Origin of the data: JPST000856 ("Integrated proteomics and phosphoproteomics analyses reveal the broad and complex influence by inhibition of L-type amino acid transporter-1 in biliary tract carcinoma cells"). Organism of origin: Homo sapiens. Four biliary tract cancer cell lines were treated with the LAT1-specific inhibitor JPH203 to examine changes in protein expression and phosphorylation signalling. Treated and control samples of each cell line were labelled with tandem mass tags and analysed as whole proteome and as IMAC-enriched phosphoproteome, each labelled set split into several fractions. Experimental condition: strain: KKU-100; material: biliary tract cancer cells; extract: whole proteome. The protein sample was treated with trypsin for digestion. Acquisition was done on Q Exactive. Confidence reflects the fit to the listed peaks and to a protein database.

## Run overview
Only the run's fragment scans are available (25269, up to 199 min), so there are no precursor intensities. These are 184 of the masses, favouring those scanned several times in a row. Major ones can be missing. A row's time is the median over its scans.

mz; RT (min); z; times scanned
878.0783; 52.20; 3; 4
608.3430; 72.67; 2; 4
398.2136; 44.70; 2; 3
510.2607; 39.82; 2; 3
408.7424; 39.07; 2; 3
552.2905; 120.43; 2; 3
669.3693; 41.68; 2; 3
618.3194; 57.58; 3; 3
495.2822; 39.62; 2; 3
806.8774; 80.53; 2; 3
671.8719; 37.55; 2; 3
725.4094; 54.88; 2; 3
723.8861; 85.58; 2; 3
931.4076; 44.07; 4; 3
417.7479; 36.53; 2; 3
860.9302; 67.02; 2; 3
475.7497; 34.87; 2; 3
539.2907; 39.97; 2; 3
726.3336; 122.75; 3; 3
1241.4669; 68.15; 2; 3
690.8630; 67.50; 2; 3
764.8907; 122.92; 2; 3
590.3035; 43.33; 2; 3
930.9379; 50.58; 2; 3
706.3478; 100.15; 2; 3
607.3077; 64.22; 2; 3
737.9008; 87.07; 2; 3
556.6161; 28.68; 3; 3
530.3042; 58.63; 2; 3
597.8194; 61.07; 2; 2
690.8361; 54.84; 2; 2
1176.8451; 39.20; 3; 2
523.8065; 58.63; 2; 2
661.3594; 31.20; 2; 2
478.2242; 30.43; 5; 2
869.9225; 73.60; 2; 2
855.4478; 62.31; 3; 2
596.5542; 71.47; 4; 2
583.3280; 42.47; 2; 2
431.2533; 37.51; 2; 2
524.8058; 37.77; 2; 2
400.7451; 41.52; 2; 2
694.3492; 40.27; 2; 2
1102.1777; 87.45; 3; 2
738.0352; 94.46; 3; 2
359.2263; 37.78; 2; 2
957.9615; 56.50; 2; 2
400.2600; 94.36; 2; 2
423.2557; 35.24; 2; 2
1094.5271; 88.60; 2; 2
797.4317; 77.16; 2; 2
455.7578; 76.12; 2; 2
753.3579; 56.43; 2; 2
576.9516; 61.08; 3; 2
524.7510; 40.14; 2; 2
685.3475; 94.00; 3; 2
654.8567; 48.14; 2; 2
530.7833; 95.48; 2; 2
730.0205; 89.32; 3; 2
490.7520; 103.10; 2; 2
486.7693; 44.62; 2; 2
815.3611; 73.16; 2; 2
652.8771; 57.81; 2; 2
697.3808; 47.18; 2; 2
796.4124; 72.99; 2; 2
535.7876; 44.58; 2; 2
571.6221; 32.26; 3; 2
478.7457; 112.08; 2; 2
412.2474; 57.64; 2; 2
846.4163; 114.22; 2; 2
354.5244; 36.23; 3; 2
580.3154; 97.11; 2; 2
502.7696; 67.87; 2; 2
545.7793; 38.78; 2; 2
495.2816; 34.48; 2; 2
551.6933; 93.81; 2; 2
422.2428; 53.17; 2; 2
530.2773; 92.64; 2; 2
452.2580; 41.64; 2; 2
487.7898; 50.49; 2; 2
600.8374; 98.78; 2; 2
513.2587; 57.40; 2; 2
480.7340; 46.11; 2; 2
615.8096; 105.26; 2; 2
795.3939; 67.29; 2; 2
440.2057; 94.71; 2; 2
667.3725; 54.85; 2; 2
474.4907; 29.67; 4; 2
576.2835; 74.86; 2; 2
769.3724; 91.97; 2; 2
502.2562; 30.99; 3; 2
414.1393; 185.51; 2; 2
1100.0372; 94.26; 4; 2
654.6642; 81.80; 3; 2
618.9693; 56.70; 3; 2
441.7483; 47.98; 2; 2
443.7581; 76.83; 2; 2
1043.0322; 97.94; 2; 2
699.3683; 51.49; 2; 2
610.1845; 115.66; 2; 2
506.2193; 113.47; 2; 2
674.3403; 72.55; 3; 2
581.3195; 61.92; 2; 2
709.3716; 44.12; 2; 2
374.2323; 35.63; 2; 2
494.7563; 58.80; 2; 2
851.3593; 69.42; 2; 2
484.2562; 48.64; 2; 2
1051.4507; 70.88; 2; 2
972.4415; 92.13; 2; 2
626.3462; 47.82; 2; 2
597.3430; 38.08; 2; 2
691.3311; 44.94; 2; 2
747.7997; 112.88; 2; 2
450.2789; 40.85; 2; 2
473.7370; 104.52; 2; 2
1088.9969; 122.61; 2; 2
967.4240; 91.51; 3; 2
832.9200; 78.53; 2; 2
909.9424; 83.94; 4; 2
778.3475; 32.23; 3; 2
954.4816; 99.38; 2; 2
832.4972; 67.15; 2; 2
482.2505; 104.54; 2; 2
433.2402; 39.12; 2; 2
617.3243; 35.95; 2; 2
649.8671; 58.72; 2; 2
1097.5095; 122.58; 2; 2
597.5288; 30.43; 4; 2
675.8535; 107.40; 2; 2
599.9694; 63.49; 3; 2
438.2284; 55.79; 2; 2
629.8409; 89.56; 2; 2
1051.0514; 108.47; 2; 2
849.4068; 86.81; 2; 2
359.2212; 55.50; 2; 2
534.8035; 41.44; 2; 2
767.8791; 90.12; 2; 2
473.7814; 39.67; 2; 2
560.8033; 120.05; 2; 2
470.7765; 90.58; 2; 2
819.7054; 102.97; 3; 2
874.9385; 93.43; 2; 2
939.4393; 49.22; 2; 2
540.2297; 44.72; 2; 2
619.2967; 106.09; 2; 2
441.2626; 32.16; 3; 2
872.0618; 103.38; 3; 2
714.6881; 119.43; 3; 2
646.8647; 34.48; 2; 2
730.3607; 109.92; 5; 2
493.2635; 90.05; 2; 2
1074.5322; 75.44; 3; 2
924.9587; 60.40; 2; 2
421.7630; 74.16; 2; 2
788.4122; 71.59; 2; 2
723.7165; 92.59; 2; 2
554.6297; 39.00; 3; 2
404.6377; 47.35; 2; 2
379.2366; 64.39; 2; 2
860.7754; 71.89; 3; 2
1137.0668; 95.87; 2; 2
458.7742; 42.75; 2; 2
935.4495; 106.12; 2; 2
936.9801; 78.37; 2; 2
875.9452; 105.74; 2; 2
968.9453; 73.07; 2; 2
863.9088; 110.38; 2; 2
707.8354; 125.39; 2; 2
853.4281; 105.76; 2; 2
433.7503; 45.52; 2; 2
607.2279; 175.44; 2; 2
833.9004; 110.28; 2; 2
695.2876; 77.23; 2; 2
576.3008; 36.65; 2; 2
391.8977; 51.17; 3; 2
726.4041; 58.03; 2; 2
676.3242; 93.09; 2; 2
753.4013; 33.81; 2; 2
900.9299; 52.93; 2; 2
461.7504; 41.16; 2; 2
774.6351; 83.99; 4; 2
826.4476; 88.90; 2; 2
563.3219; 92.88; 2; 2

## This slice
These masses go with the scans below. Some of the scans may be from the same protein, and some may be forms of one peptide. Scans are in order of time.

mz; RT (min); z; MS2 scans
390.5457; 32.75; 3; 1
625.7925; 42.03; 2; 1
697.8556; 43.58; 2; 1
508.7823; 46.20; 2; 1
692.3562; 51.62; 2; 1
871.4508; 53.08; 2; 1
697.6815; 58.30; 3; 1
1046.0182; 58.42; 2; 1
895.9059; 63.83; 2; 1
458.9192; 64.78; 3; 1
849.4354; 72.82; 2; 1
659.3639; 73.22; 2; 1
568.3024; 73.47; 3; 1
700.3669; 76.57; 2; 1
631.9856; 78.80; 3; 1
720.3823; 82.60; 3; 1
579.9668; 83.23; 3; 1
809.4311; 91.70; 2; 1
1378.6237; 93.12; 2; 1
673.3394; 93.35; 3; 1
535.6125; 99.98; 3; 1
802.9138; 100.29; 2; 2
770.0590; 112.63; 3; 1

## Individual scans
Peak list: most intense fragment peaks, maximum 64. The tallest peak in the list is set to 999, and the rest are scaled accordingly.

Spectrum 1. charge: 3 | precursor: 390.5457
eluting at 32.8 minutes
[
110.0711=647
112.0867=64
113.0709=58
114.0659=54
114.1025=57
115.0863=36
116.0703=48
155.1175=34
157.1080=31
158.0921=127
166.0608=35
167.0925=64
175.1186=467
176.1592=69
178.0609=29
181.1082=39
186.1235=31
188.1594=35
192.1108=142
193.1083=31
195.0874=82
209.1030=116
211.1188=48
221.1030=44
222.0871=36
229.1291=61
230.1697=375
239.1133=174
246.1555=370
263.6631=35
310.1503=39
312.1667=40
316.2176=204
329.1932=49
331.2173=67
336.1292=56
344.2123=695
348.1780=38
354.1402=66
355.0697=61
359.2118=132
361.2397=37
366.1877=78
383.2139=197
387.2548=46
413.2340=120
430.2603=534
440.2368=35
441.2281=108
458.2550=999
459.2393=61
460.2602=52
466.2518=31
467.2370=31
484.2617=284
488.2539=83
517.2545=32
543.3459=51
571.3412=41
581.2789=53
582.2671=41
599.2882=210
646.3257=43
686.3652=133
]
Peak identities:
m/z 110.0711: imm. H
m/z 112.0867: imm. R-NH3
m/z 157.1080: y1-H2O
m/z 158.0921: y1-NH3
m/z 175.1186: y1
m/z 181.1082: internal-HA-CO
m/z 192.1108: y3^2
m/z 209.1030: internal-HA
m/z 211.1188: internal-TH-CO
m/z 221.1030: internal-TH-H2O
m/z 229.1291: y2-NH3
m/z 230.1697: intact tag
m/z 239.1133: internal-TH
m/z 246.1555: y2
m/z 310.1503: internal-THA
m/z 316.2176: a1
m/z 336.1292: internal-DTH-H2O
m/z 344.2123: b1
m/z 348.1780: y6-NH3^2
m/z 354.1402: internal-DTH
m/z 366.1877: y3-NH3
m/z 383.2139: y3
m/z 430.2603: a2
m/z 441.2281: b2-NH3
m/z 458.2550: b2
m/z 466.2518: y4-H2O
m/z 467.2370: y4-NH3
m/z 484.2617: y4
m/z 543.3459: a3
m/z 571.3412: b3
m/z 581.2789: y5-H2O
m/z 582.2671: y5-NH3
m/z 599.2882: y5
m/z 686.3652: b4
Best hit: (tmt)-NNIDTHAR
Assignment confidence: 99%
Source protein: Nardilysin (NRDC, O43847)

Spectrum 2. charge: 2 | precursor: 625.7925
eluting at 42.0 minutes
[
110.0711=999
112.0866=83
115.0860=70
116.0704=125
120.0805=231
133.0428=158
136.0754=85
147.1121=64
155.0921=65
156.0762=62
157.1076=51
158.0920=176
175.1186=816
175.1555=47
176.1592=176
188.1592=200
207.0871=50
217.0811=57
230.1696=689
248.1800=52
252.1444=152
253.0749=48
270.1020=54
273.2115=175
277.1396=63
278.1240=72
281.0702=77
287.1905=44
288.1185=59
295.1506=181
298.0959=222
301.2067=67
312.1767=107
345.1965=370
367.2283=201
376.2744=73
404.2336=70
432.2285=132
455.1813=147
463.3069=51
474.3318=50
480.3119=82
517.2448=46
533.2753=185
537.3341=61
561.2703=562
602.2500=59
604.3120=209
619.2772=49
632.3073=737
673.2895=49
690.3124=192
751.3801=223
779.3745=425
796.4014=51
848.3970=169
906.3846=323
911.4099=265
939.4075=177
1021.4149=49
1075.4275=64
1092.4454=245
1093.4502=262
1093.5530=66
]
Peak identities:
m/z 110.0711: imm. H
m/z 112.0866: imm. R-NH3
m/z 120.0805: imm. F
m/z 133.0428: imm. C(cam)
m/z 157.1076: y1-H2O
m/z 158.0920: y1-NH3
m/z 175.1186: y1
m/z 217.0811: internal-SE
m/z 230.1696: intact tag
m/z 270.1020: internal-C(cam)H-CO
m/z 288.1185: internal-SEA
m/z 295.1506: y2-NH3
m/z 298.0959: internal-C(cam)H
m/z 312.1767: y2
m/z 345.1965: b1
m/z 404.2336: a2
m/z 432.2285: b2
m/z 455.1813: y3-NH3
m/z 533.2753: a3
m/z 561.2703: b3
m/z 602.2500: y4-NH3
m/z 604.3120: a4
m/z 619.2772: y4
m/z 632.3073: b4
m/z 673.2895: y5-NH3
m/z 690.3124: y5
m/z 751.3801: a5
m/z 779.3745: b5
m/z 906.3846: y7
m/z 911.4099: a6
m/z 939.4075: b6
Best hit: (tmt)-DSEAFC(cam)HR
Assignment confidence: 99%
Source protein: Cartilage-associated protein (CRTAP, O75718)

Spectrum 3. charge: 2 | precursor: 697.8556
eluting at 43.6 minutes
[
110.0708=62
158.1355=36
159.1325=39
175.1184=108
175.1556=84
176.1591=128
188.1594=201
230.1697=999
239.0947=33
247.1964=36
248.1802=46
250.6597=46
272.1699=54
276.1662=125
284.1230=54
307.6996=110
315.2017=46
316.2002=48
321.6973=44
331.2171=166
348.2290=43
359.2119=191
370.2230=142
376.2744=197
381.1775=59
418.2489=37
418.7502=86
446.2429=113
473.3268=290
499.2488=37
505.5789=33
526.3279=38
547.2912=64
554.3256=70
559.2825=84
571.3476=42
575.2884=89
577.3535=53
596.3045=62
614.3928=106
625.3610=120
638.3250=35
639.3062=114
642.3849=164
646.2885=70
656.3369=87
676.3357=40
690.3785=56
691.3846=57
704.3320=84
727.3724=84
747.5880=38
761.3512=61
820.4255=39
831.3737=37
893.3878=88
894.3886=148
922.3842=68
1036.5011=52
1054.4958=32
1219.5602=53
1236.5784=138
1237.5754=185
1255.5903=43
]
Peak identities:
m/z 230.1697: intact tag
m/z 331.2171: a1
m/z 359.2119: b1
m/z 376.2744: y1
m/z 418.2489: a2
m/z 446.2429: b2
m/z 473.3268: y2
m/z 547.2912: a3
m/z 575.2884: b3
m/z 676.3357: a4
m/z 690.3785: y4
m/z 691.3846: y4+i
m/z 704.3320: b4
m/z 761.3512: b5
Best hit: (tmt)-ESEEGC(cam)PK(tmt) with an M+1 precursor
Assignment confidence: 55%
Other possibilities: (tmt)-ESEEDAEK(tmt) [35%]
Another sequence also explains some of the peaks.

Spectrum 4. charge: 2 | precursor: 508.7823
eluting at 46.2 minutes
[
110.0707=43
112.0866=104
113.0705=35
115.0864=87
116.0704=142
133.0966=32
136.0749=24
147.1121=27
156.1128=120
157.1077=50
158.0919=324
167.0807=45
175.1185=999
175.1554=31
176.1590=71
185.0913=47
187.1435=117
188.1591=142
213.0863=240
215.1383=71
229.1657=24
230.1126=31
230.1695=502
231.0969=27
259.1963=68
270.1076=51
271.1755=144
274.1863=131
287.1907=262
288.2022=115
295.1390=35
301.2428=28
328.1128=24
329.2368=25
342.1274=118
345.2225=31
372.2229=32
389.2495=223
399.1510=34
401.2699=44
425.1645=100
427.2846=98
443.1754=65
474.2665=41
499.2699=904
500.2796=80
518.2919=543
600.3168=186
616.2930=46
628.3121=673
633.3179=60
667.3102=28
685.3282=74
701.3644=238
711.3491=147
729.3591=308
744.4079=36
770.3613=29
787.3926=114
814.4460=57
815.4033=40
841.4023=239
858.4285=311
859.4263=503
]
Peak identities:
m/z 112.0866: imm. R-NH3
m/z 157.1077: y1-H2O
m/z 158.0919: y1-NH3
m/z 175.1185: y1
m/z 185.0913: internal-PD-CO
m/z 187.1435: internal-TL-CO
m/z 213.0863: internal-PD
m/z 215.1383: internal-TL
m/z 230.1695: intact tag
m/z 231.0969: internal-ET
m/z 259.1963: a1
m/z 271.1755: y2-NH3
m/z 287.1907: b1
m/z 288.2022: y2
m/z 342.1274: internal-PDE
m/z 372.2229: y3-NH3
m/z 389.2495: y3
m/z 443.1754: internal-PDET
m/z 499.2699: b3
m/z 500.2796: y4-H2O
m/z 518.2919: y4
m/z 600.3168: a4
m/z 616.2930: y5-NH3
m/z 628.3121: b4
m/z 633.3179: y5
m/z 701.3644: a5
m/z 711.3491: b5-H2O
m/z 729.3591: b5
Best hit: (tmt)-GPDETLR
Assignment confidence: 99%
Source protein: Bifunctional phosphoribosylaminoimidazole carboxylase/phosphoribosylaminoimidazole succinocarboxamide synthetase (PAICS, P22234)

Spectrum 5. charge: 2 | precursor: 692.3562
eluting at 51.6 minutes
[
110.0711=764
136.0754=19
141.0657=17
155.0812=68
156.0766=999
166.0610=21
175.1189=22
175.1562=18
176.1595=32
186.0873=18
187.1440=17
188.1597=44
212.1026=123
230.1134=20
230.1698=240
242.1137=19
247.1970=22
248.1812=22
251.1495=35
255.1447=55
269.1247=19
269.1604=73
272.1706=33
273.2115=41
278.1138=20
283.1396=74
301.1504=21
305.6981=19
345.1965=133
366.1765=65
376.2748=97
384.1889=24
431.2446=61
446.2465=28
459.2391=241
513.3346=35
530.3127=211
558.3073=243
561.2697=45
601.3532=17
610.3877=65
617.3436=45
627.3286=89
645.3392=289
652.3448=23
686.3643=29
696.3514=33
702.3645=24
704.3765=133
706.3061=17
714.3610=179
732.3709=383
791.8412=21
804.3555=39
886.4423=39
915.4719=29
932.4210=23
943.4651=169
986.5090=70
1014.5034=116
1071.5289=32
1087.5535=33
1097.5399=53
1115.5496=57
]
Peak identities:
m/z 110.0711: imm. H
m/z 155.0812: internal-PG
m/z 156.0766: y1
m/z 186.0873: internal-GGA
m/z 212.1026: internal-PGG
m/z 230.1134: internal-GAT
m/z 230.1698: intact tag
m/z 242.1137: internal-SPG
m/z 251.1495: y2-H2O
m/z 269.1604: y2
m/z 283.1396: internal-PGGA
m/z 301.1504: internal-NVS
m/z 345.1965: b1
m/z 384.1889: internal-PGGAT
m/z 431.2446: a2
m/z 459.2391: b2
m/z 530.3127: a3
m/z 558.3073: b3
m/z 617.3436: a4
m/z 627.3286: b4-H2O
m/z 645.3392: b4
m/z 652.3448: y7
m/z 704.3765: a5
m/z 714.3610: b5-H2O
m/z 732.3709: b5
m/z 886.4423: b7
m/z 915.4719: a8
m/z 943.4651: b8
m/z 986.5090: a9
m/z 1014.5034: b9
m/z 1087.5535: a10
m/z 1097.5399: b10-H2O
m/z 1115.5496: b10
Best hit: (tmt)-DNVSSPGGATIH
Assignment confidence: 99%
Source protein: Pyrroline-5-carboxylate reductase 1, mitochondrial (PYCR1, P32322)

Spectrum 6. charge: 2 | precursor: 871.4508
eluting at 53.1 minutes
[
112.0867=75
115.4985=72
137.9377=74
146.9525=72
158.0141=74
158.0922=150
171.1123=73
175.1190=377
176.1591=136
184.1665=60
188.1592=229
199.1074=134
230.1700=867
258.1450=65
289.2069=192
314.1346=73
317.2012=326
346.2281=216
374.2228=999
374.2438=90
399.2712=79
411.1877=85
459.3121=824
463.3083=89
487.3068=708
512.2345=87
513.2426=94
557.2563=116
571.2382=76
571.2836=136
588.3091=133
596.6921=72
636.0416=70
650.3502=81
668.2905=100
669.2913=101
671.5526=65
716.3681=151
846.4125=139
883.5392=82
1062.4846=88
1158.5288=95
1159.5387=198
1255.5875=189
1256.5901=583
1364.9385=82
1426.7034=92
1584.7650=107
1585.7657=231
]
Peak identities:
m/z 112.0867: imm. R-NH3
m/z 158.0922: y1-NH3
m/z 171.1123: internal-GL
m/z 175.1190: y1
m/z 199.1074: internal-PT
m/z 230.1700: intact tag
m/z 289.2069: a1
m/z 314.1346: internal-PSE
m/z 317.2012: b1
m/z 346.2281: a2
m/z 374.2228: b2
m/z 411.1877: internal-PPSE
m/z 459.3121: a3
m/z 487.3068: b3
m/z 571.2382: internal-PSEEQ
m/z 571.2836: y5-NH3
m/z 588.3091: y5
m/z 668.2905: internal-PPSEEQ
m/z 716.3681: y6
m/z 1158.5288: y10
m/z 1255.5875: y11
Best hit: (tmt)-SGLPPSEEQPTSQR
Assignment confidence: 90%
Source protein: Endoplasmic reticulum transmembrane helix translocase (ATP13A1, Q9HD20)

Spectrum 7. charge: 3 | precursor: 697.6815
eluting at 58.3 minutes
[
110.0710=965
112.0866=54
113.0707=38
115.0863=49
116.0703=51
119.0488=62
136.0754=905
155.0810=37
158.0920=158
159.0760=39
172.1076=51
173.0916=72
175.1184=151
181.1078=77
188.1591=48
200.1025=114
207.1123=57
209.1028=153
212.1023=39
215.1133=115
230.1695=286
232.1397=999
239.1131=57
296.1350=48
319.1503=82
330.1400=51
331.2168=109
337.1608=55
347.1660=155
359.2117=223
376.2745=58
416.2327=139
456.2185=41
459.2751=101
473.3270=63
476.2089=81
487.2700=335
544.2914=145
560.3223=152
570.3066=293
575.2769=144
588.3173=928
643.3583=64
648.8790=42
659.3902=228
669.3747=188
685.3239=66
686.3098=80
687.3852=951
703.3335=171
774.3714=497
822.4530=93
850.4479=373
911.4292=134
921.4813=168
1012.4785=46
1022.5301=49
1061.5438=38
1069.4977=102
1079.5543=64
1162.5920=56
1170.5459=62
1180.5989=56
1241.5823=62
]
Peak identities:
m/z 110.0710: imm. H
m/z 112.0866: imm. R-NH3
m/z 136.0754: imm. Y
m/z 155.0810: internal-AT-H2O
m/z 158.0920: y1-NH3
m/z 159.0760: internal-TG
m/z 172.1076: internal-AQ-CO
m/z 173.0916: internal-AT
m/z 175.1184: y1
m/z 181.1078: internal-HA-CO
m/z 200.1025: internal-AQ
m/z 209.1028: internal-HA
m/z 215.1133: y2-NH3
m/z 230.1695: intact tag
m/z 232.1397: y2
m/z 239.1131: internal-TH
m/z 296.1350: internal-GTH
m/z 330.1400: y3-NH3
m/z 331.2168: a1
m/z 337.1608: internal-HAQ
m/z 347.1660: y3
m/z 359.2117: b1
m/z 416.2327: b2
m/z 456.2185: y8^2
m/z 459.2751: a3
m/z 476.2089: y4
m/z 487.2700: b3
m/z 560.3223: a4
m/z 570.3066: b4-H2O
m/z 575.2769: y5
m/z 588.3173: b4
m/z 659.3902: a5
m/z 669.3747: b5-H2O
m/z 685.3239: y6-H2O
m/z 686.3098: y6-NH3
m/z 687.3852: b5
m/z 703.3335: y6
m/z 774.3714: y7
m/z 822.4530: a6
m/z 850.4479: b6
m/z 911.4292: y8
m/z 921.4813: b7
m/z 1012.4785: y9
m/z 1022.5301: b8
m/z 1061.5438: b9-H2O
m/z 1069.4977: y10
m/z 1079.5543: b9
m/z 1162.5920: b10-H2O
m/z 1170.5459: y11
m/z 1180.5989: b10
m/z 1241.5823: y12
Best hit: (tmt)-EGATVYATGTHAQVEDGR
Assignment confidence: 99%
Source protein: Pyrroline-5-carboxylate reductase 1, mitochondrial (PYCR1, P32322)

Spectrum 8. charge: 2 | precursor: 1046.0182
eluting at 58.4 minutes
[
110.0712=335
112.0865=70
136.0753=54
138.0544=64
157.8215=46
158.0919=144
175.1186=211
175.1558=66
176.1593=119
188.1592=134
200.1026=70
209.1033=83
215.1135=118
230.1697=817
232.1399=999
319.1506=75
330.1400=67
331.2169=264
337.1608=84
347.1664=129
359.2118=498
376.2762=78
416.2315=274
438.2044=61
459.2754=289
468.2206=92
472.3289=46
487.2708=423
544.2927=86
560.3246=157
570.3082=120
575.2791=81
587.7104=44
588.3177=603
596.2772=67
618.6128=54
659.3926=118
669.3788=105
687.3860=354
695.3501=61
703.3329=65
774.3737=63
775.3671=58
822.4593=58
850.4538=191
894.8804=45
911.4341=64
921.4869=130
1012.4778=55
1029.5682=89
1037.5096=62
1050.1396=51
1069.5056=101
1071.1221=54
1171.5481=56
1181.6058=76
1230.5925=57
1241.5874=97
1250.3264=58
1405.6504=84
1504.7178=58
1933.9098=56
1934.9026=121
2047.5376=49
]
Same neutral mass as scan 7, at another charge and at about the same time. The peaks in common include that scan's y3, y5, y6, y7, y8, y9, y10 and y12.
Peak identities:
m/z 110.0712: imm. H
m/z 112.0865: imm. R-NH3
m/z 136.0753: imm. Y
m/z 158.0919: y1-NH3
m/z 175.1186: y1
m/z 200.1026: internal-AQ
m/z 209.1033: internal-HA
m/z 215.1135: y2-NH3
m/z 230.1697: intact tag
m/z 232.1399: y2
m/z 330.1400: y3-NH3
m/z 331.2169: a1
m/z 337.1608: internal-HAQ
m/z 347.1664: y3
m/z 359.2118: b1
m/z 416.2315: b2
m/z 459.2754: a3
m/z 487.2708: b3
m/z 560.3246: a4
m/z 570.3082: b4-H2O
m/z 575.2791: y5
m/z 588.3177: b4
m/z 659.3926: a5
m/z 669.3788: b5-H2O
m/z 687.3860: b5
m/z 703.3329: y6
m/z 774.3737: y7
m/z 822.4593: a6
m/z 850.4538: b6
m/z 911.4341: y8
m/z 921.4869: b7
m/z 1012.4778: y9
m/z 1037.5096: precursor-NH3^2
m/z 1069.5056: y10
m/z 1241.5874: y12
Best hit: (tmt)-EGATVYATGTHAQVEDGR
Assignment confidence: 99%
Source protein: Pyrroline-5-carboxylate reductase 1, mitochondrial (PYCR1, P32322)

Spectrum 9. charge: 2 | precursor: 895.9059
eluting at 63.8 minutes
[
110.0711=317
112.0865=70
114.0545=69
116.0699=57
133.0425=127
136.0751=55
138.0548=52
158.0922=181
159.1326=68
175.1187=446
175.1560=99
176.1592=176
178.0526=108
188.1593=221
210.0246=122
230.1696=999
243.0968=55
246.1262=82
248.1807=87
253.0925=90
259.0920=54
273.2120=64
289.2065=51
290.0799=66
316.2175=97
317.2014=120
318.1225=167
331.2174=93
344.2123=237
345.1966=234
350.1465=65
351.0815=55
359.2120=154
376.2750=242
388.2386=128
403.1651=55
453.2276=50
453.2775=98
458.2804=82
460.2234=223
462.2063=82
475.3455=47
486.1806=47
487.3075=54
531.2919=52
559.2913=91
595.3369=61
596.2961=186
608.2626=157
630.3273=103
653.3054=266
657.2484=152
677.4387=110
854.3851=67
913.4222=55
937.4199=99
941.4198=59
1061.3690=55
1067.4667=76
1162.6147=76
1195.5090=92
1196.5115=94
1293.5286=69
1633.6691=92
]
Peak identities:
m/z 110.0711: imm. H
m/z 112.0865: imm. R-NH3
m/z 133.0425: imm. C(cam)
m/z 158.0922: y1-NH3
m/z 175.1187: y1
m/z 230.1696: intact tag
m/z 316.2175: a1
m/z 318.1225: y2-NH3
m/z 344.2123: b1
m/z 403.1651: internal-LEC(cam)
m/z 453.2775: a2
m/z 462.2063: b6-H2O^2
m/z 596.2961: b3
m/z 608.2626: y4
m/z 854.3851: b5
m/z 913.4222: a6
m/z 937.4199: y7
m/z 941.4198: b6
m/z 1195.5090: y9
m/z 1196.5115: y9+i
Best hit: (tmt)-NHDEESLEC(cam)LC(cam)R
Assignment confidence: 99%
Source protein: Eukaryotic translation initiation factor 4 gamma 1 (EIF4G1, Q04637) (or a close relative)

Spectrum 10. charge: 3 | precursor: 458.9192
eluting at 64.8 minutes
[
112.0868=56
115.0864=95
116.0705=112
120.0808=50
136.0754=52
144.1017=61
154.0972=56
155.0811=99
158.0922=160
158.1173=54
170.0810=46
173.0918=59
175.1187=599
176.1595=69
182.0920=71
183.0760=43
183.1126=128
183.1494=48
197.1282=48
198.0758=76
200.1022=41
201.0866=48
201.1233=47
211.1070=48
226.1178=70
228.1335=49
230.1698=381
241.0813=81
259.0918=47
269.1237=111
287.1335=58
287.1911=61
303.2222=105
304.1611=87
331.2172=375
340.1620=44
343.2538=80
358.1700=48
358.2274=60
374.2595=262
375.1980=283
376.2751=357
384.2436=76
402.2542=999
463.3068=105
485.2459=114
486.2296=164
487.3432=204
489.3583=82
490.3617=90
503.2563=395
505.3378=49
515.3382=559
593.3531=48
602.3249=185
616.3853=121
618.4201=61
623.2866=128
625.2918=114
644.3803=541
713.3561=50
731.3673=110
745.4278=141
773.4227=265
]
Peak identities:
m/z 112.0868: imm. R-NH3
m/z 158.0922: y1-NH3
m/z 173.0918: internal-AE-CO
m/z 175.1187: y1
m/z 183.0760: internal-AE-H2O
m/z 200.1022: internal-QA
m/z 201.0866: internal-AE
m/z 228.1335: internal-VQ
m/z 230.1698: intact tag
m/z 241.0813: internal-EE-H2O
m/z 259.0918: internal-EE
m/z 287.1335: y2-NH3
m/z 303.2222: a1
m/z 304.1611: y2
m/z 331.2172: b1
m/z 358.1700: y3-NH3
m/z 374.2595: a2
m/z 375.1980: y3
m/z 384.2436: b2-H2O
m/z 402.2542: b2
m/z 485.2459: y4-H2O
m/z 486.2296: y4-NH3
m/z 487.3432: a3
m/z 503.2563: y4
m/z 515.3382: b3
m/z 602.3249: y5
m/z 616.3853: a4
m/z 644.3803: b4
m/z 713.3561: y6-H2O
m/z 731.3673: y6
m/z 745.4278: a5
m/z 773.4227: b5
Best hit: (tmt)-TAIEEVQAER
Assignment confidence: 99%
Source protein: Prolyl 3-hydroxylase 1 (P3H1, Q32P28)

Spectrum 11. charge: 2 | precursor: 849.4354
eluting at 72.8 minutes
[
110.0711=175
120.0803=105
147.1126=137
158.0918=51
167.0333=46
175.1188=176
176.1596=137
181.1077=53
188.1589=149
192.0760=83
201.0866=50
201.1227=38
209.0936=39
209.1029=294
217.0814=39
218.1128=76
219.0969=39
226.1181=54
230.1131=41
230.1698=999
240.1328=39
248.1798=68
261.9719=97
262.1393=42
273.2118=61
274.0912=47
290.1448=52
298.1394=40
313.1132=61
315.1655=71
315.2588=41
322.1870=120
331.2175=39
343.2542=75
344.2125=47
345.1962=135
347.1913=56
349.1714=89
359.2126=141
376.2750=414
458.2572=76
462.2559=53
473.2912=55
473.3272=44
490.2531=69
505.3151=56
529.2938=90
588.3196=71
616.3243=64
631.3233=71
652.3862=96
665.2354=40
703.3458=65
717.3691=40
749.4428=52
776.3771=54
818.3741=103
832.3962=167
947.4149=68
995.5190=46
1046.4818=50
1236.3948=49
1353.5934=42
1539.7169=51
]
Peak identities:
m/z 120.0803: imm. F
m/z 230.1698: intact tag
m/z 376.2750: y1
m/z 473.2912: b2
m/z 505.3151: y2
m/z 588.3196: b3
m/z 652.3862: y3
m/z 703.3458: b4
m/z 818.3741: b5
m/z 947.4149: b6
m/z 995.5190: y6
m/z 1046.4818: b7
Best hit: DK(tmt)DDDEVFEK(tmt)
Assignment confidence: 99%
Source protein: Eukaryotic translation initiation factor 4 gamma 1 (EIF4G1, Q04637)

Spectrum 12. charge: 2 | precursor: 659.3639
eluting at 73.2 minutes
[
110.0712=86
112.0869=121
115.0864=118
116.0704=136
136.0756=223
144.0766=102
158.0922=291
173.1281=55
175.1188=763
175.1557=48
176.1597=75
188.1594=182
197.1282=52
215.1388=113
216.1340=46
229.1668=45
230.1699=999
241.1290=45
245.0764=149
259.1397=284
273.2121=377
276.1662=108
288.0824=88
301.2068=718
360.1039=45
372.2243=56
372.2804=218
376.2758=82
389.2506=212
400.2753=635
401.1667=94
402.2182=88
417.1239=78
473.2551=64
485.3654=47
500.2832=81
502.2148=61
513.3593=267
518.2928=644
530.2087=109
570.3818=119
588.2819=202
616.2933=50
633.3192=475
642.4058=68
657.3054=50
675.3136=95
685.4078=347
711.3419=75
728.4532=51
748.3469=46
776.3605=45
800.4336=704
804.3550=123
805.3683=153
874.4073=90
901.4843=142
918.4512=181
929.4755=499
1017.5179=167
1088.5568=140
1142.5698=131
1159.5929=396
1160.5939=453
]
Peak identities:
m/z 112.0869: imm. R-NH3
m/z 158.0922: y1-NH3
m/z 175.1188: y1
m/z 197.1282: internal-IT-H2O
m/z 215.1388: internal-IT
m/z 230.1699: intact tag
m/z 245.0764: internal-DE
m/z 259.1397: y2-NH3
m/z 273.2121: a1
m/z 276.1662: y2
m/z 288.0824: internal-GDD
m/z 301.2068: b1
m/z 360.1039: internal-DDE
m/z 372.2243: y3-NH3
m/z 372.2804: a2
m/z 389.2506: y3
m/z 400.2753: b2
m/z 401.1667: internal-LGDD
m/z 417.1239: internal-GDDE
m/z 485.3654: a3
m/z 500.2832: y4-H2O
m/z 513.3593: b3
m/z 518.2928: y4
m/z 570.3818: b4
m/z 616.2933: y5-NH3
m/z 633.3192: y5
m/z 685.4078: b5
m/z 748.3469: y6
m/z 800.4336: b6
m/z 805.3683: y7
m/z 901.4843: a7
m/z 918.4512: y8
m/z 929.4755: b7
m/z 1017.5179: y9
Best hit: (tmt)-AVLGDDEITR
Assignment confidence: 99%
Source protein: Disks large homolog 1 (DLG1, Q12959)

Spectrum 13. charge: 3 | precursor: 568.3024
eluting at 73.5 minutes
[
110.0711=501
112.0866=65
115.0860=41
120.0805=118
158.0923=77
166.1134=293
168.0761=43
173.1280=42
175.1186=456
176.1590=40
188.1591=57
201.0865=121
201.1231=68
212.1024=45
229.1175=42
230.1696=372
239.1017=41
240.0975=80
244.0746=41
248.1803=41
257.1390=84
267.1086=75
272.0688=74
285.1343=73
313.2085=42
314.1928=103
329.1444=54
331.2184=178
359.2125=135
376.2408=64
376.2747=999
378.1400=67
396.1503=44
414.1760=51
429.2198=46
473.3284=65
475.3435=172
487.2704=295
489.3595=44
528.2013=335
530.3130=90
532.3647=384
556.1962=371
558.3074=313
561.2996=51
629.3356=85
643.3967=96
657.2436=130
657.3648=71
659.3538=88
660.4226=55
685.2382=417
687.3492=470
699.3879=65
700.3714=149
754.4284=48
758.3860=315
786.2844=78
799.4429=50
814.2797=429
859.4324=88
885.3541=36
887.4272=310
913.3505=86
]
Peak identities:
m/z 112.0866: imm. R-NH3
m/z 120.0805: imm. F
m/z 158.0923: y1-NH3
m/z 166.1134: y2^2
m/z 175.1186: y1
m/z 230.1696: intact tag
m/z 313.2085: y2-H2O
m/z 314.1928: y2-NH3
m/z 331.2184: y2
m/z 699.3879: b4-H3PO4
Best hit: (tmt)-T(ph)RTEVFEISRR
Assignment confidence: 60%
Other possibilities: (tmt)-TRTEVFEIS(ph)RR [25%]; something else [15%]
These differ only in where the modification sits.
Source protein: Platelet-derived growth factor subunit B (PDGFB, P01127)

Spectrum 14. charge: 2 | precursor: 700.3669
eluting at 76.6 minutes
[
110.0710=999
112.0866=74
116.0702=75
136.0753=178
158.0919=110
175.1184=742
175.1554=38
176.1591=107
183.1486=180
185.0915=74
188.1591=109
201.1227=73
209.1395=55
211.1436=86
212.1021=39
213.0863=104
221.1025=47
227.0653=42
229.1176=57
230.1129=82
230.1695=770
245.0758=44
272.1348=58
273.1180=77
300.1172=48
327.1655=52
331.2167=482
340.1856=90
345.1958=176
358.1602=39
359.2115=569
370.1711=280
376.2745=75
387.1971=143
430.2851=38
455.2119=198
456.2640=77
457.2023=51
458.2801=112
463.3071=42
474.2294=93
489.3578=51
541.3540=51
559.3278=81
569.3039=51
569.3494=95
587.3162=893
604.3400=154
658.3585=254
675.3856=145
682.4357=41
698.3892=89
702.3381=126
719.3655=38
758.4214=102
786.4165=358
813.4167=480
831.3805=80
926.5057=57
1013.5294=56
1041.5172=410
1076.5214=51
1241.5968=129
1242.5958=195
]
Peak identities:
m/z 112.0866: imm. R-NH3
m/z 158.0919: y1-NH3
m/z 175.1184: y1
m/z 183.1486: internal-PI-CO
m/z 185.0915: internal-SP
m/z 201.1227: internal-LS
m/z 211.1436: internal-PI
m/z 213.0863: internal-PD
m/z 227.0653: internal-ED-H2O
m/z 229.1176: internal-DL
m/z 230.1695: intact tag
m/z 245.0758: internal-ED
m/z 272.1348: y2-H2O
m/z 273.1180: y2-NH3
m/z 300.1172: internal-SPD
m/z 331.2167: a1
m/z 340.1856: internal-PIE
m/z 358.1602: internal-IED
m/z 359.2115: b1
m/z 370.1711: y3-NH3
m/z 387.1971: y3
m/z 455.2119: internal-PIED
m/z 456.2640: b2
m/z 457.2023: y4-NH3
m/z 474.2294: y4
m/z 541.3540: a3
m/z 569.3039: y5-H2O
m/z 569.3494: b3
m/z 587.3162: y5
m/z 698.3892: b4
m/z 702.3381: y6
m/z 813.4167: b5
m/z 831.3805: y7
m/z 926.5057: b6
m/z 1013.5294: b7
m/z 1041.5172: y9
Best hit: (tmt)-EPIEDLSPDR
Assignment confidence: 99%
Source protein: Endoplasmic reticulum transmembrane helix translocase (ATP13A1, Q9HD20)

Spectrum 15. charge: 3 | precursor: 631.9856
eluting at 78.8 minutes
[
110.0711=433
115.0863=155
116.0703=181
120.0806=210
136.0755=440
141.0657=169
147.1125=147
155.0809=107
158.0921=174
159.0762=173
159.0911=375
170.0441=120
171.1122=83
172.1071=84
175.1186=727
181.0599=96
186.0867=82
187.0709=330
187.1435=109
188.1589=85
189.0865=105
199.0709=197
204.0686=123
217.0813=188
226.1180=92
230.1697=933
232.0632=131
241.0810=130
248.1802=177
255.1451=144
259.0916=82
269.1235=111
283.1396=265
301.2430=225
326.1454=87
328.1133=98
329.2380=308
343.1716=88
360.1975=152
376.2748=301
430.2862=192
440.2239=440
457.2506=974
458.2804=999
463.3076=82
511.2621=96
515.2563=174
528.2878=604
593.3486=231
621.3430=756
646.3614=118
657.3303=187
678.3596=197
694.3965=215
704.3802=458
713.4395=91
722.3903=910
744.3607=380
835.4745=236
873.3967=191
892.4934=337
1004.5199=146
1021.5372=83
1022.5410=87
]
Peak identities:
m/z 136.0755: imm. Y
m/z 155.0809: internal-PG
m/z 158.0921: y1-NH3
m/z 159.0762: internal-GE-CO
m/z 171.1122: internal-LG
m/z 175.1186: y1
m/z 186.0867: internal-GQ
m/z 187.0709: internal-GE
m/z 189.0865: internal-ES-CO
m/z 199.0709: internal-ES-H2O
m/z 217.0813: internal-ES
m/z 226.1180: internal-APG
m/z 230.1697: intact tag
m/z 241.0810: internal-EE-H2O
m/z 259.0916: internal-EE
m/z 283.1396: internal-PGQ
m/z 301.2430: a1
m/z 329.2380: b1
m/z 343.1716: y3-NH3
m/z 360.1975: y3
m/z 430.2862: a2
m/z 440.2239: y4-NH3
m/z 457.2506: y4
m/z 458.2804: b2
m/z 511.2621: y5-NH3
m/z 528.2878: y5
m/z 593.3486: a3
m/z 621.3430: b3
m/z 657.3303: y6
m/z 694.3965: a4
m/z 704.3802: b4-H2O
m/z 722.3903: b4
m/z 744.3607: y7
m/z 835.4745: b5
m/z 873.3967: y8
m/z 892.4934: b6
m/z 1021.5372: b7
m/z 1022.5410: b7+i
Best hit: (tmt)-VEYTLGEESEAPGQR
Assignment confidence: 99%
Source protein: Eukaryotic translation initiation factor 4 gamma 1 (EIF4G1, Q04637)

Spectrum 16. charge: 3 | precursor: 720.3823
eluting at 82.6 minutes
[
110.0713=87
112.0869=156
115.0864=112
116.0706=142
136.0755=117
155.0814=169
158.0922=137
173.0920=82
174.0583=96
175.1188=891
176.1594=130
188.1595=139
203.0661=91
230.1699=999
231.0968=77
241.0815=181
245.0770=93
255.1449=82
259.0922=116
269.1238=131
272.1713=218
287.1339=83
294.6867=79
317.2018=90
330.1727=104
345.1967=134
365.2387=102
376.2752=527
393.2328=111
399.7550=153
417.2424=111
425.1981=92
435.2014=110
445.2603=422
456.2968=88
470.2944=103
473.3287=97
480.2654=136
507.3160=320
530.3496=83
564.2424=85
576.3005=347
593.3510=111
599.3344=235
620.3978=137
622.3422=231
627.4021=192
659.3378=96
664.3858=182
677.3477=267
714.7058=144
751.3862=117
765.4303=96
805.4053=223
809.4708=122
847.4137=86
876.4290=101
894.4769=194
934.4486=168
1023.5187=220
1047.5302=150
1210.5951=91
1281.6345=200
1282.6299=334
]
Peak identities:
m/z 112.0869: imm. R-NH3
m/z 158.0922: y1-NH3
m/z 175.1188: y1
m/z 230.1699: intact tag
m/z 287.1339: y2-NH3
m/z 425.1981: y6^2
m/z 435.2014: y3
m/z 470.2944: b6^2
m/z 564.2424: y4
m/z 599.3344: b3-NH3
m/z 714.7058: precursor-NH3^3
m/z 809.4708: b5-NH3
Best hit: (tmt)-TREPLILEEEREMER
Assignment confidence: 90%
Source protein: WD repeat-containing protein 3 (WDR3, Q9UNX4)
Probable co-eluting peptide: (tmt)-SQMTQEASDEAEDMK(tmt) (3+, m/z 720.01): y1 376.2752, b2 445.2603, y2 507.3160, b3 576.3005, y3 622.3422, b4 677.3477, y4 751.3862, b5 805.4053, b6 934.4486

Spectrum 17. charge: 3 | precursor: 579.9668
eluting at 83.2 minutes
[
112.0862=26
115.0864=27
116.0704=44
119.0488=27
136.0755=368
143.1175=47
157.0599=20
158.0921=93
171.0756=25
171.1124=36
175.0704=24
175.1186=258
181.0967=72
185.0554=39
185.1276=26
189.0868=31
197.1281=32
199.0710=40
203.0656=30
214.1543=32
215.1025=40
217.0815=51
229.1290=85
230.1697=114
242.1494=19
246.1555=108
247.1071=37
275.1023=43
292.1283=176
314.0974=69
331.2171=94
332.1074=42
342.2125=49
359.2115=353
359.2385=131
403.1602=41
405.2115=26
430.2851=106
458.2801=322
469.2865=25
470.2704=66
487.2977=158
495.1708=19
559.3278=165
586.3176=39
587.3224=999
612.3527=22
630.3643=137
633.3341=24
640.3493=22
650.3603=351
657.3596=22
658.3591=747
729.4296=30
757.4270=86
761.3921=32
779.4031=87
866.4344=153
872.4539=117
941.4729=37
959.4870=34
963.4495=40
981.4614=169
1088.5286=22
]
Peak identities:
m/z 112.0862: imm. R-NH3
m/z 136.0755: imm. Y
m/z 143.1175: internal-AV-CO
m/z 158.0921: y1-NH3
m/z 171.1124: internal-AV
m/z 175.0704: internal-DS-CO
m/z 175.1186: y1
m/z 185.0554: internal-DS-H2O
m/z 185.1276: internal-LA
m/z 189.0868: internal-SE-CO
m/z 199.0710: internal-SE-H2O
m/z 203.0656: internal-DS
m/z 214.1543: internal-QL-CO
m/z 215.1025: internal-VD
m/z 217.0815: internal-SE
m/z 229.1290: y2-NH3
m/z 230.1697: intact tag
m/z 242.1494: internal-QL
m/z 246.1555: y2
m/z 292.1283: internal-YQ
m/z 314.0974: internal-DSE-H2O
m/z 331.2171: a1
m/z 332.1074: internal-DSE
m/z 342.2125: y3-NH3
m/z 359.2115: b1
m/z 359.2385: y3
m/z 405.2115: internal-YQL
m/z 430.2851: a2
m/z 458.2801: b2
m/z 469.2865: y4-H2O
m/z 470.2704: y4-NH3
m/z 487.2977: y4
m/z 495.1708: internal-DSEY
m/z 559.3278: a3
m/z 587.3224: b3
m/z 630.3643: a4
m/z 633.3341: y5-NH3
m/z 640.3493: b4-H2O
m/z 650.3603: y5
m/z 658.3591: b4
m/z 729.4296: a5
m/z 757.4270: b5
m/z 761.3921: y6-H2O
m/z 779.4031: y6
m/z 866.4344: y7
m/z 872.4539: b6
m/z 941.4729: b7-H2O
m/z 959.4870: b7
m/z 963.4495: y8-H2O
m/z 981.4614: y8
m/z 1088.5286: b8
Best hit: (tmt)-EVEAVDSEYQLAR
Assignment confidence: 99%
Source protein: Nardilysin (NRDC, O43847)

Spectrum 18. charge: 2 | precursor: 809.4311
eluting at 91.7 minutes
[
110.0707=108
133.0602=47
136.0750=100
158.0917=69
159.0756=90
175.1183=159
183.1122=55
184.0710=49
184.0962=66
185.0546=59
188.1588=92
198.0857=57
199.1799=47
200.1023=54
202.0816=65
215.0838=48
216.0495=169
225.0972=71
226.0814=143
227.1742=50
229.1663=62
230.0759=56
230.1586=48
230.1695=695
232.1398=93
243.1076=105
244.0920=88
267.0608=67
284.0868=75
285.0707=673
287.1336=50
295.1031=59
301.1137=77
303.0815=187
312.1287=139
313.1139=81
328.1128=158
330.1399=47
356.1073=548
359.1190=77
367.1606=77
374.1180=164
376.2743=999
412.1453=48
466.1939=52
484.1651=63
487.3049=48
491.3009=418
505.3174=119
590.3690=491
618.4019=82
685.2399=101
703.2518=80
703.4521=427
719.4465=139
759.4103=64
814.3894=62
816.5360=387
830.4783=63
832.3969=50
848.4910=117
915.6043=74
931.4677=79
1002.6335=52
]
Peak identities: no assignments
Best hit: none found

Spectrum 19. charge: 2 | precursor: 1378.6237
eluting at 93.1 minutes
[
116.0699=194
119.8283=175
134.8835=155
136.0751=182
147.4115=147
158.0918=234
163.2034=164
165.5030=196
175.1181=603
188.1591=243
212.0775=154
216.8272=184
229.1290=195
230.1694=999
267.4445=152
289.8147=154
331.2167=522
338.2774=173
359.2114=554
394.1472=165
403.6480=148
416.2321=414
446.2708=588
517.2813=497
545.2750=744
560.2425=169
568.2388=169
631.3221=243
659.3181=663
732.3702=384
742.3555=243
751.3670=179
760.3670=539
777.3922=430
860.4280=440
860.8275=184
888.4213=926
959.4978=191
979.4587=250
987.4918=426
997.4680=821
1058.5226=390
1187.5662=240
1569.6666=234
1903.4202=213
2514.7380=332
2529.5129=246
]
Peak identities:
m/z 136.0751: imm. Y
m/z 158.0918: y1-NH3
m/z 175.1181: y1
m/z 229.1290: y2-NH3
m/z 230.1694: intact tag
m/z 331.2167: a1
m/z 359.2114: b1
m/z 416.2321: b2
m/z 446.2708: y4
m/z 517.2813: a3
m/z 545.2750: b3
m/z 631.3221: a4
m/z 659.3181: b4
m/z 732.3702: a5
m/z 742.3555: b5-H2O
m/z 760.3670: b5
m/z 860.4280: a6
m/z 888.4213: b6
m/z 959.4978: a7
m/z 979.4587: y8-H2O
m/z 987.4918: b7
m/z 997.4680: y8
m/z 1058.5226: b8
m/z 1187.5662: b9
m/z 1569.6666: y13
Best hit: (tmt)-EGENTQVAEPEAC(cam)DQMYESLAR
Assignment confidence: 99%
Source protein: Ubiquinol-cytochrome c reductase complex assembly factor 2 (UQCC2, Q9BRT2)

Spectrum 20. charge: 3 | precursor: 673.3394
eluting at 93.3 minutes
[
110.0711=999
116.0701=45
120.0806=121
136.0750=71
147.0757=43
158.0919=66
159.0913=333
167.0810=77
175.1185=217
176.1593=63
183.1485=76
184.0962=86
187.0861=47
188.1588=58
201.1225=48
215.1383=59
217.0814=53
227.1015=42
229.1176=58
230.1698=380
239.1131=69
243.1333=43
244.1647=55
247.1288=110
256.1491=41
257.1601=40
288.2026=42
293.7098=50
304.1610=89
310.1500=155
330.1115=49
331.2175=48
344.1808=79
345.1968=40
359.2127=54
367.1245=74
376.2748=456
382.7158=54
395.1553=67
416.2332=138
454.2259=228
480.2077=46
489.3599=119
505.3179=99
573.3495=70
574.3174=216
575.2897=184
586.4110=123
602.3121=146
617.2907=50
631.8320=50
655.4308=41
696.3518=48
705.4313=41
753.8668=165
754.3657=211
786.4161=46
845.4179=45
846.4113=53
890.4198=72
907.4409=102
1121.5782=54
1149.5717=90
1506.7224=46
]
Peak identities:
m/z 110.0711: imm. H
m/z 136.0750: imm. Y
m/z 230.1698: intact tag
m/z 310.1500: y3-H2O
m/z 454.2259: b5^2
m/z 575.2897: b7^2
m/z 631.8320: b8^2
m/z 696.3518: b9^2
m/z 753.8668: b10^2
m/z 754.3657: b10^2+i
m/z 890.4198: b5-NH3
m/z 907.4409: b5
m/z 1121.5782: a7
m/z 1149.5717: b7
m/z 1506.7224: b10
Best hit: (tmt)-RYNEDLELEDAIHTA
Assignment confidence: 55%
Other possibilities: something else [45%]
Source protein: Proteasome subunit alpha type-2 (PSMA2, P25787), if the peptide is right

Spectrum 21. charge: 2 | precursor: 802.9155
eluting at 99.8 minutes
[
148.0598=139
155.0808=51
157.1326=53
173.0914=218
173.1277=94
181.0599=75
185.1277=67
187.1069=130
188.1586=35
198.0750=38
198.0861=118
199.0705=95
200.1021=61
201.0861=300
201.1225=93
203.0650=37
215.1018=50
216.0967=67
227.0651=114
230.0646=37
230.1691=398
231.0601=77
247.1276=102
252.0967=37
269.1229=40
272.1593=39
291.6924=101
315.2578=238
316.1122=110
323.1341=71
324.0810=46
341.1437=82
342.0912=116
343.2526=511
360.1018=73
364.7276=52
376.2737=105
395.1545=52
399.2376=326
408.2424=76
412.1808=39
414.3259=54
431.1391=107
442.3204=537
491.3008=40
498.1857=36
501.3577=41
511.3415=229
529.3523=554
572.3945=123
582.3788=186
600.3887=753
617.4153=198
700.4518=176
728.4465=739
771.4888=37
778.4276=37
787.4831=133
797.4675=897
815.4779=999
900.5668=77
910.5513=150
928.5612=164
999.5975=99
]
Peak identities:
m/z 148.0598: y1
m/z 157.1326: internal-LA-CO
m/z 173.0914: internal-AE-CO
m/z 173.1277: internal-SL-CO
m/z 185.1277: internal-LA
m/z 187.1069: internal-VS
m/z 198.0861: internal-QS-H2O
m/z 200.1021: internal-AQ
m/z 201.0861: internal-AE
m/z 201.1225: internal-SL
m/z 203.0650: internal-DD-CO
m/z 215.1018: internal-DV
m/z 216.0967: internal-QS
m/z 230.1691: intact tag
m/z 231.0601: internal-DD
m/z 247.1276: y2
m/z 272.1593: internal-SLA
m/z 315.2578: a1
m/z 316.1122: internal-AED
m/z 342.0912: internal-EDD-H2O
m/z 343.2526: b1
m/z 360.1018: internal-EDD
m/z 414.3259: a2
m/z 431.1391: internal-AEDD
m/z 442.3204: b2
m/z 501.3577: a3
m/z 511.3415: b3-H2O
m/z 529.3523: b3
m/z 572.3945: a4
m/z 582.3788: b4-H2O
m/z 600.3887: b4
m/z 700.4518: a5
m/z 728.4465: b5
m/z 787.4831: a6
m/z 797.4675: b6-H2O
m/z 815.4779: b6
m/z 900.5668: a7
m/z 910.5513: b7-H2O
m/z 928.5612: b7
m/z 999.5975: b8
Best hit: (tmt)-IVSAQSLAEDDVE
Assignment confidence: 99%
Source protein: Mitochondrial import receptor subunit TOM20 homolog (TOMM20, Q15388)

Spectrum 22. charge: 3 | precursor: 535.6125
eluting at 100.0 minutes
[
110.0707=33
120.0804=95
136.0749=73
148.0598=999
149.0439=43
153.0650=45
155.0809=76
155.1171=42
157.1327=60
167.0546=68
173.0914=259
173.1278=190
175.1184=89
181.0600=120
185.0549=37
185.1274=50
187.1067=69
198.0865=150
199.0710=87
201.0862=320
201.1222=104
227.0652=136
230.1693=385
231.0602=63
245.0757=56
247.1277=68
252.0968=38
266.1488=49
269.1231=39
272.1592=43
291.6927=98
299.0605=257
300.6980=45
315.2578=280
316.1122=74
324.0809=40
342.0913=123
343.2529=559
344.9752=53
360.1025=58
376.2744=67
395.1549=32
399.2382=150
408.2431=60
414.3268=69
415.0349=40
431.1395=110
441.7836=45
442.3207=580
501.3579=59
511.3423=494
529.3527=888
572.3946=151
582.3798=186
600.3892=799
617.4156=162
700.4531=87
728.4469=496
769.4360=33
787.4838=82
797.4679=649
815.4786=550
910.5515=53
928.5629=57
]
The same neutral mass as scan 21, in a different charge state and at about the same time. Recurring here: scan 21's b2, b3, b4, b5, b6, b7, y1 and y2.
Peak identities:
m/z 148.0598: y1
m/z 157.1327: internal-LA-CO
m/z 173.0914: internal-AE-CO
m/z 173.1278: internal-SL-CO
m/z 185.1274: internal-LA
m/z 187.1067: internal-VS
m/z 201.0862: internal-AE
m/z 201.1222: internal-SL
m/z 227.0652: internal-ED-H2O
m/z 230.1693: intact tag
m/z 231.0602: internal-DD
m/z 245.0757: internal-ED
m/z 247.1277: y2
m/z 272.1592: internal-SLA
m/z 315.2578: a1
m/z 316.1122: internal-AED
m/z 342.0913: internal-EDD-H2O
m/z 343.2529: b1
m/z 360.1025: internal-EDD
m/z 414.3268: a2
m/z 431.1395: internal-AEDD
m/z 442.3207: b2
m/z 501.3579: a3
m/z 511.3423: b3-H2O
m/z 529.3527: b3
m/z 572.3946: a4
m/z 582.3798: b4-H2O
m/z 600.3892: b4
m/z 700.4531: a5
m/z 728.4469: b5
m/z 787.4838: a6
m/z 797.4679: b6-H2O
m/z 815.4786: b6
m/z 910.5515: b7-H2O
m/z 928.5629: b7
Best hit: (tmt)-IVSAQSLAEDDVE
Assignment confidence: 99%
Source protein: Mitochondrial import receptor subunit TOM20 homolog (TOMM20, Q15388)

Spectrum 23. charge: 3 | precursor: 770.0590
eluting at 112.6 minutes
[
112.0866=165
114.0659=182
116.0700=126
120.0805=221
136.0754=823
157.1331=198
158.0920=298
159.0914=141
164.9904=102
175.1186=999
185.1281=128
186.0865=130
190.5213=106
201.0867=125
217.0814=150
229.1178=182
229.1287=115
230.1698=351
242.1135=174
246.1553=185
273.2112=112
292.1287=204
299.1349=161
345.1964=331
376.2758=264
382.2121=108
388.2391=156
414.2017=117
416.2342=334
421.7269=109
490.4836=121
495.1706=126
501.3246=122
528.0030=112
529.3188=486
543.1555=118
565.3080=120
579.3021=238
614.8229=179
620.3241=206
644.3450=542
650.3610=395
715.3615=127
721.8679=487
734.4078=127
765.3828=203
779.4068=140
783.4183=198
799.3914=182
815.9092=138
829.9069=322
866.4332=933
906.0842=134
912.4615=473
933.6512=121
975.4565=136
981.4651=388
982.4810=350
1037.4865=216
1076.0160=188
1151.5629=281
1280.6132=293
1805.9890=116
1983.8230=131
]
Relative to scan 17, this peptide measures about 570.28 Da heavier. Recurring here: scan 17's y1, y2, y5, y6, y7 and y8.
Peak identities:
m/z 112.0866: imm. R-NH3
m/z 136.0754: imm. Y
m/z 157.1331: internal-AI-CO
m/z 158.0920: y1-NH3
m/z 175.1186: y1
m/z 185.1281: internal-AI
m/z 201.0867: internal-EA
m/z 217.0814: internal-SE
m/z 229.1178: internal-ID
m/z 229.1287: y2-NH3
m/z 230.1698: intact tag
m/z 246.1553: y2
m/z 292.1287: internal-YQ
m/z 345.1964: b1
m/z 388.2391: a2
m/z 416.2342: b2
m/z 495.1706: internal-DSEY
m/z 501.3246: a3
m/z 529.3188: b3
m/z 579.3021: b8^2
m/z 614.8229: b9^2
m/z 644.3450: b4
m/z 650.3610: y5
m/z 721.8679: b11^2
m/z 765.3828: b12^2
m/z 779.4068: y6
m/z 783.4183: b5-NH3
m/z 829.9069: b13^2
m/z 866.4332: y7
m/z 912.4615: b6-NH3
m/z 975.4565: b15^2
m/z 981.4651: y8
m/z 982.4810: y17^2
m/z 1151.5629: y10
m/z 1280.6132: y11
Best hit: (tmt)-DAIDREVEAVDSEYQLAR
Assignment confidence: 99%
Source protein: Nardilysin (NRDC, O43847)

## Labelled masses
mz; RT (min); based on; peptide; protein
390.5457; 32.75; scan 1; (tmt)-NNIDTHAR; NRDC
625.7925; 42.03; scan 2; (tmt)-DSEAFC(cam)HR; CRTAP
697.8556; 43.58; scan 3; (tmt)-ESEEGC(cam)PK(tmt) with an M+1 precursor (uncertain); -
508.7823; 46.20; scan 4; (tmt)-GPDETLR; PAICS
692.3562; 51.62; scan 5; (tmt)-DNVSSPGGATIH; PYCR1
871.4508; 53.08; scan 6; (tmt)-SGLPPSEEQPTSQR; ATP13A1
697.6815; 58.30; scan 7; (tmt)-EGATVYATGTHAQVEDGR; PYCR1
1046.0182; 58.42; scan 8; (tmt)-EGATVYATGTHAQVEDGR; PYCR1
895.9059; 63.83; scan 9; (tmt)-NHDEESLEC(cam)LC(cam)R; EIF4G1 (or a close relative)
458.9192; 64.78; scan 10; (tmt)-TAIEEVQAER; P3H1
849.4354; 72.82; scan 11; DK(tmt)DDDEVFEK(tmt); EIF4G1
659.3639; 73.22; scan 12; (tmt)-AVLGDDEITR; DLG1
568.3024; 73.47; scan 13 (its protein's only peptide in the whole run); (tmt)-T(ph)RTEVFEISRR (site uncertain); PDGFB (rests on one peptide)
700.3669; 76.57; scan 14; (tmt)-EPIEDLSPDR; ATP13A1
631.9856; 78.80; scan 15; (tmt)-VEYTLGEESEAPGQR; EIF4G1
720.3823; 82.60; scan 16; (tmt)-TREPLILEEEREMER; WDR3
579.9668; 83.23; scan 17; (tmt)-EVEAVDSEYQLAR; NRDC
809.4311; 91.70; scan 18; no label; -
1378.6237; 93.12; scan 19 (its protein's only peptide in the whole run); (tmt)-EGENTQVAEPEAC(cam)DQMYESLAR; UQCC2 (rests on one peptide)
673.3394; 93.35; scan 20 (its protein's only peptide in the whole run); (tmt)-RYNEDLELEDAIHTA (uncertain); PSMA2, if the peptide is right (rests on one peptide)
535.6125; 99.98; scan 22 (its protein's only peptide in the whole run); (tmt)-IVSAQSLAEDDVE; TOMM20 (rests on one peptide)
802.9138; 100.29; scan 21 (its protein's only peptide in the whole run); (tmt)-IVSAQSLAEDDVE; TOMM20 (rests on one peptide)
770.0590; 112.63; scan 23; (tmt)-DAIDREVEAVDSEYQLAR; NRDC

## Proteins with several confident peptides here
- Scans 1, 17 and 23: 3 peptides of Nardilysin (NRDC, O43847). These scans cover residues 302-319 and 358-365 of its 1151 residues.
- Scans 5, 7 and 8: 2 peptides of Pyrroline-5-carboxylate reductase 1, mitochondrial (PYCR1, P32322). These scans cover residues 130-147 and 229-240 of its 319 residues.
- Scans 6 and 14: 2 peptides of Endoplasmic reticulum transmembrane helix translocase (ATP13A1, Q9HD20). These scans cover residues 362-371 and 918-931 of its 1204 residues.
- Scans 9, 11 and 15: 3 peptides of Eukaryotic translation initiation factor 4 gamma 1 (EIF4G1, Q04637). These scans cover residues 854-863, 926-937 and 1422-1436 of its 1599 residues. 1 of the peptides could also come from a close relative.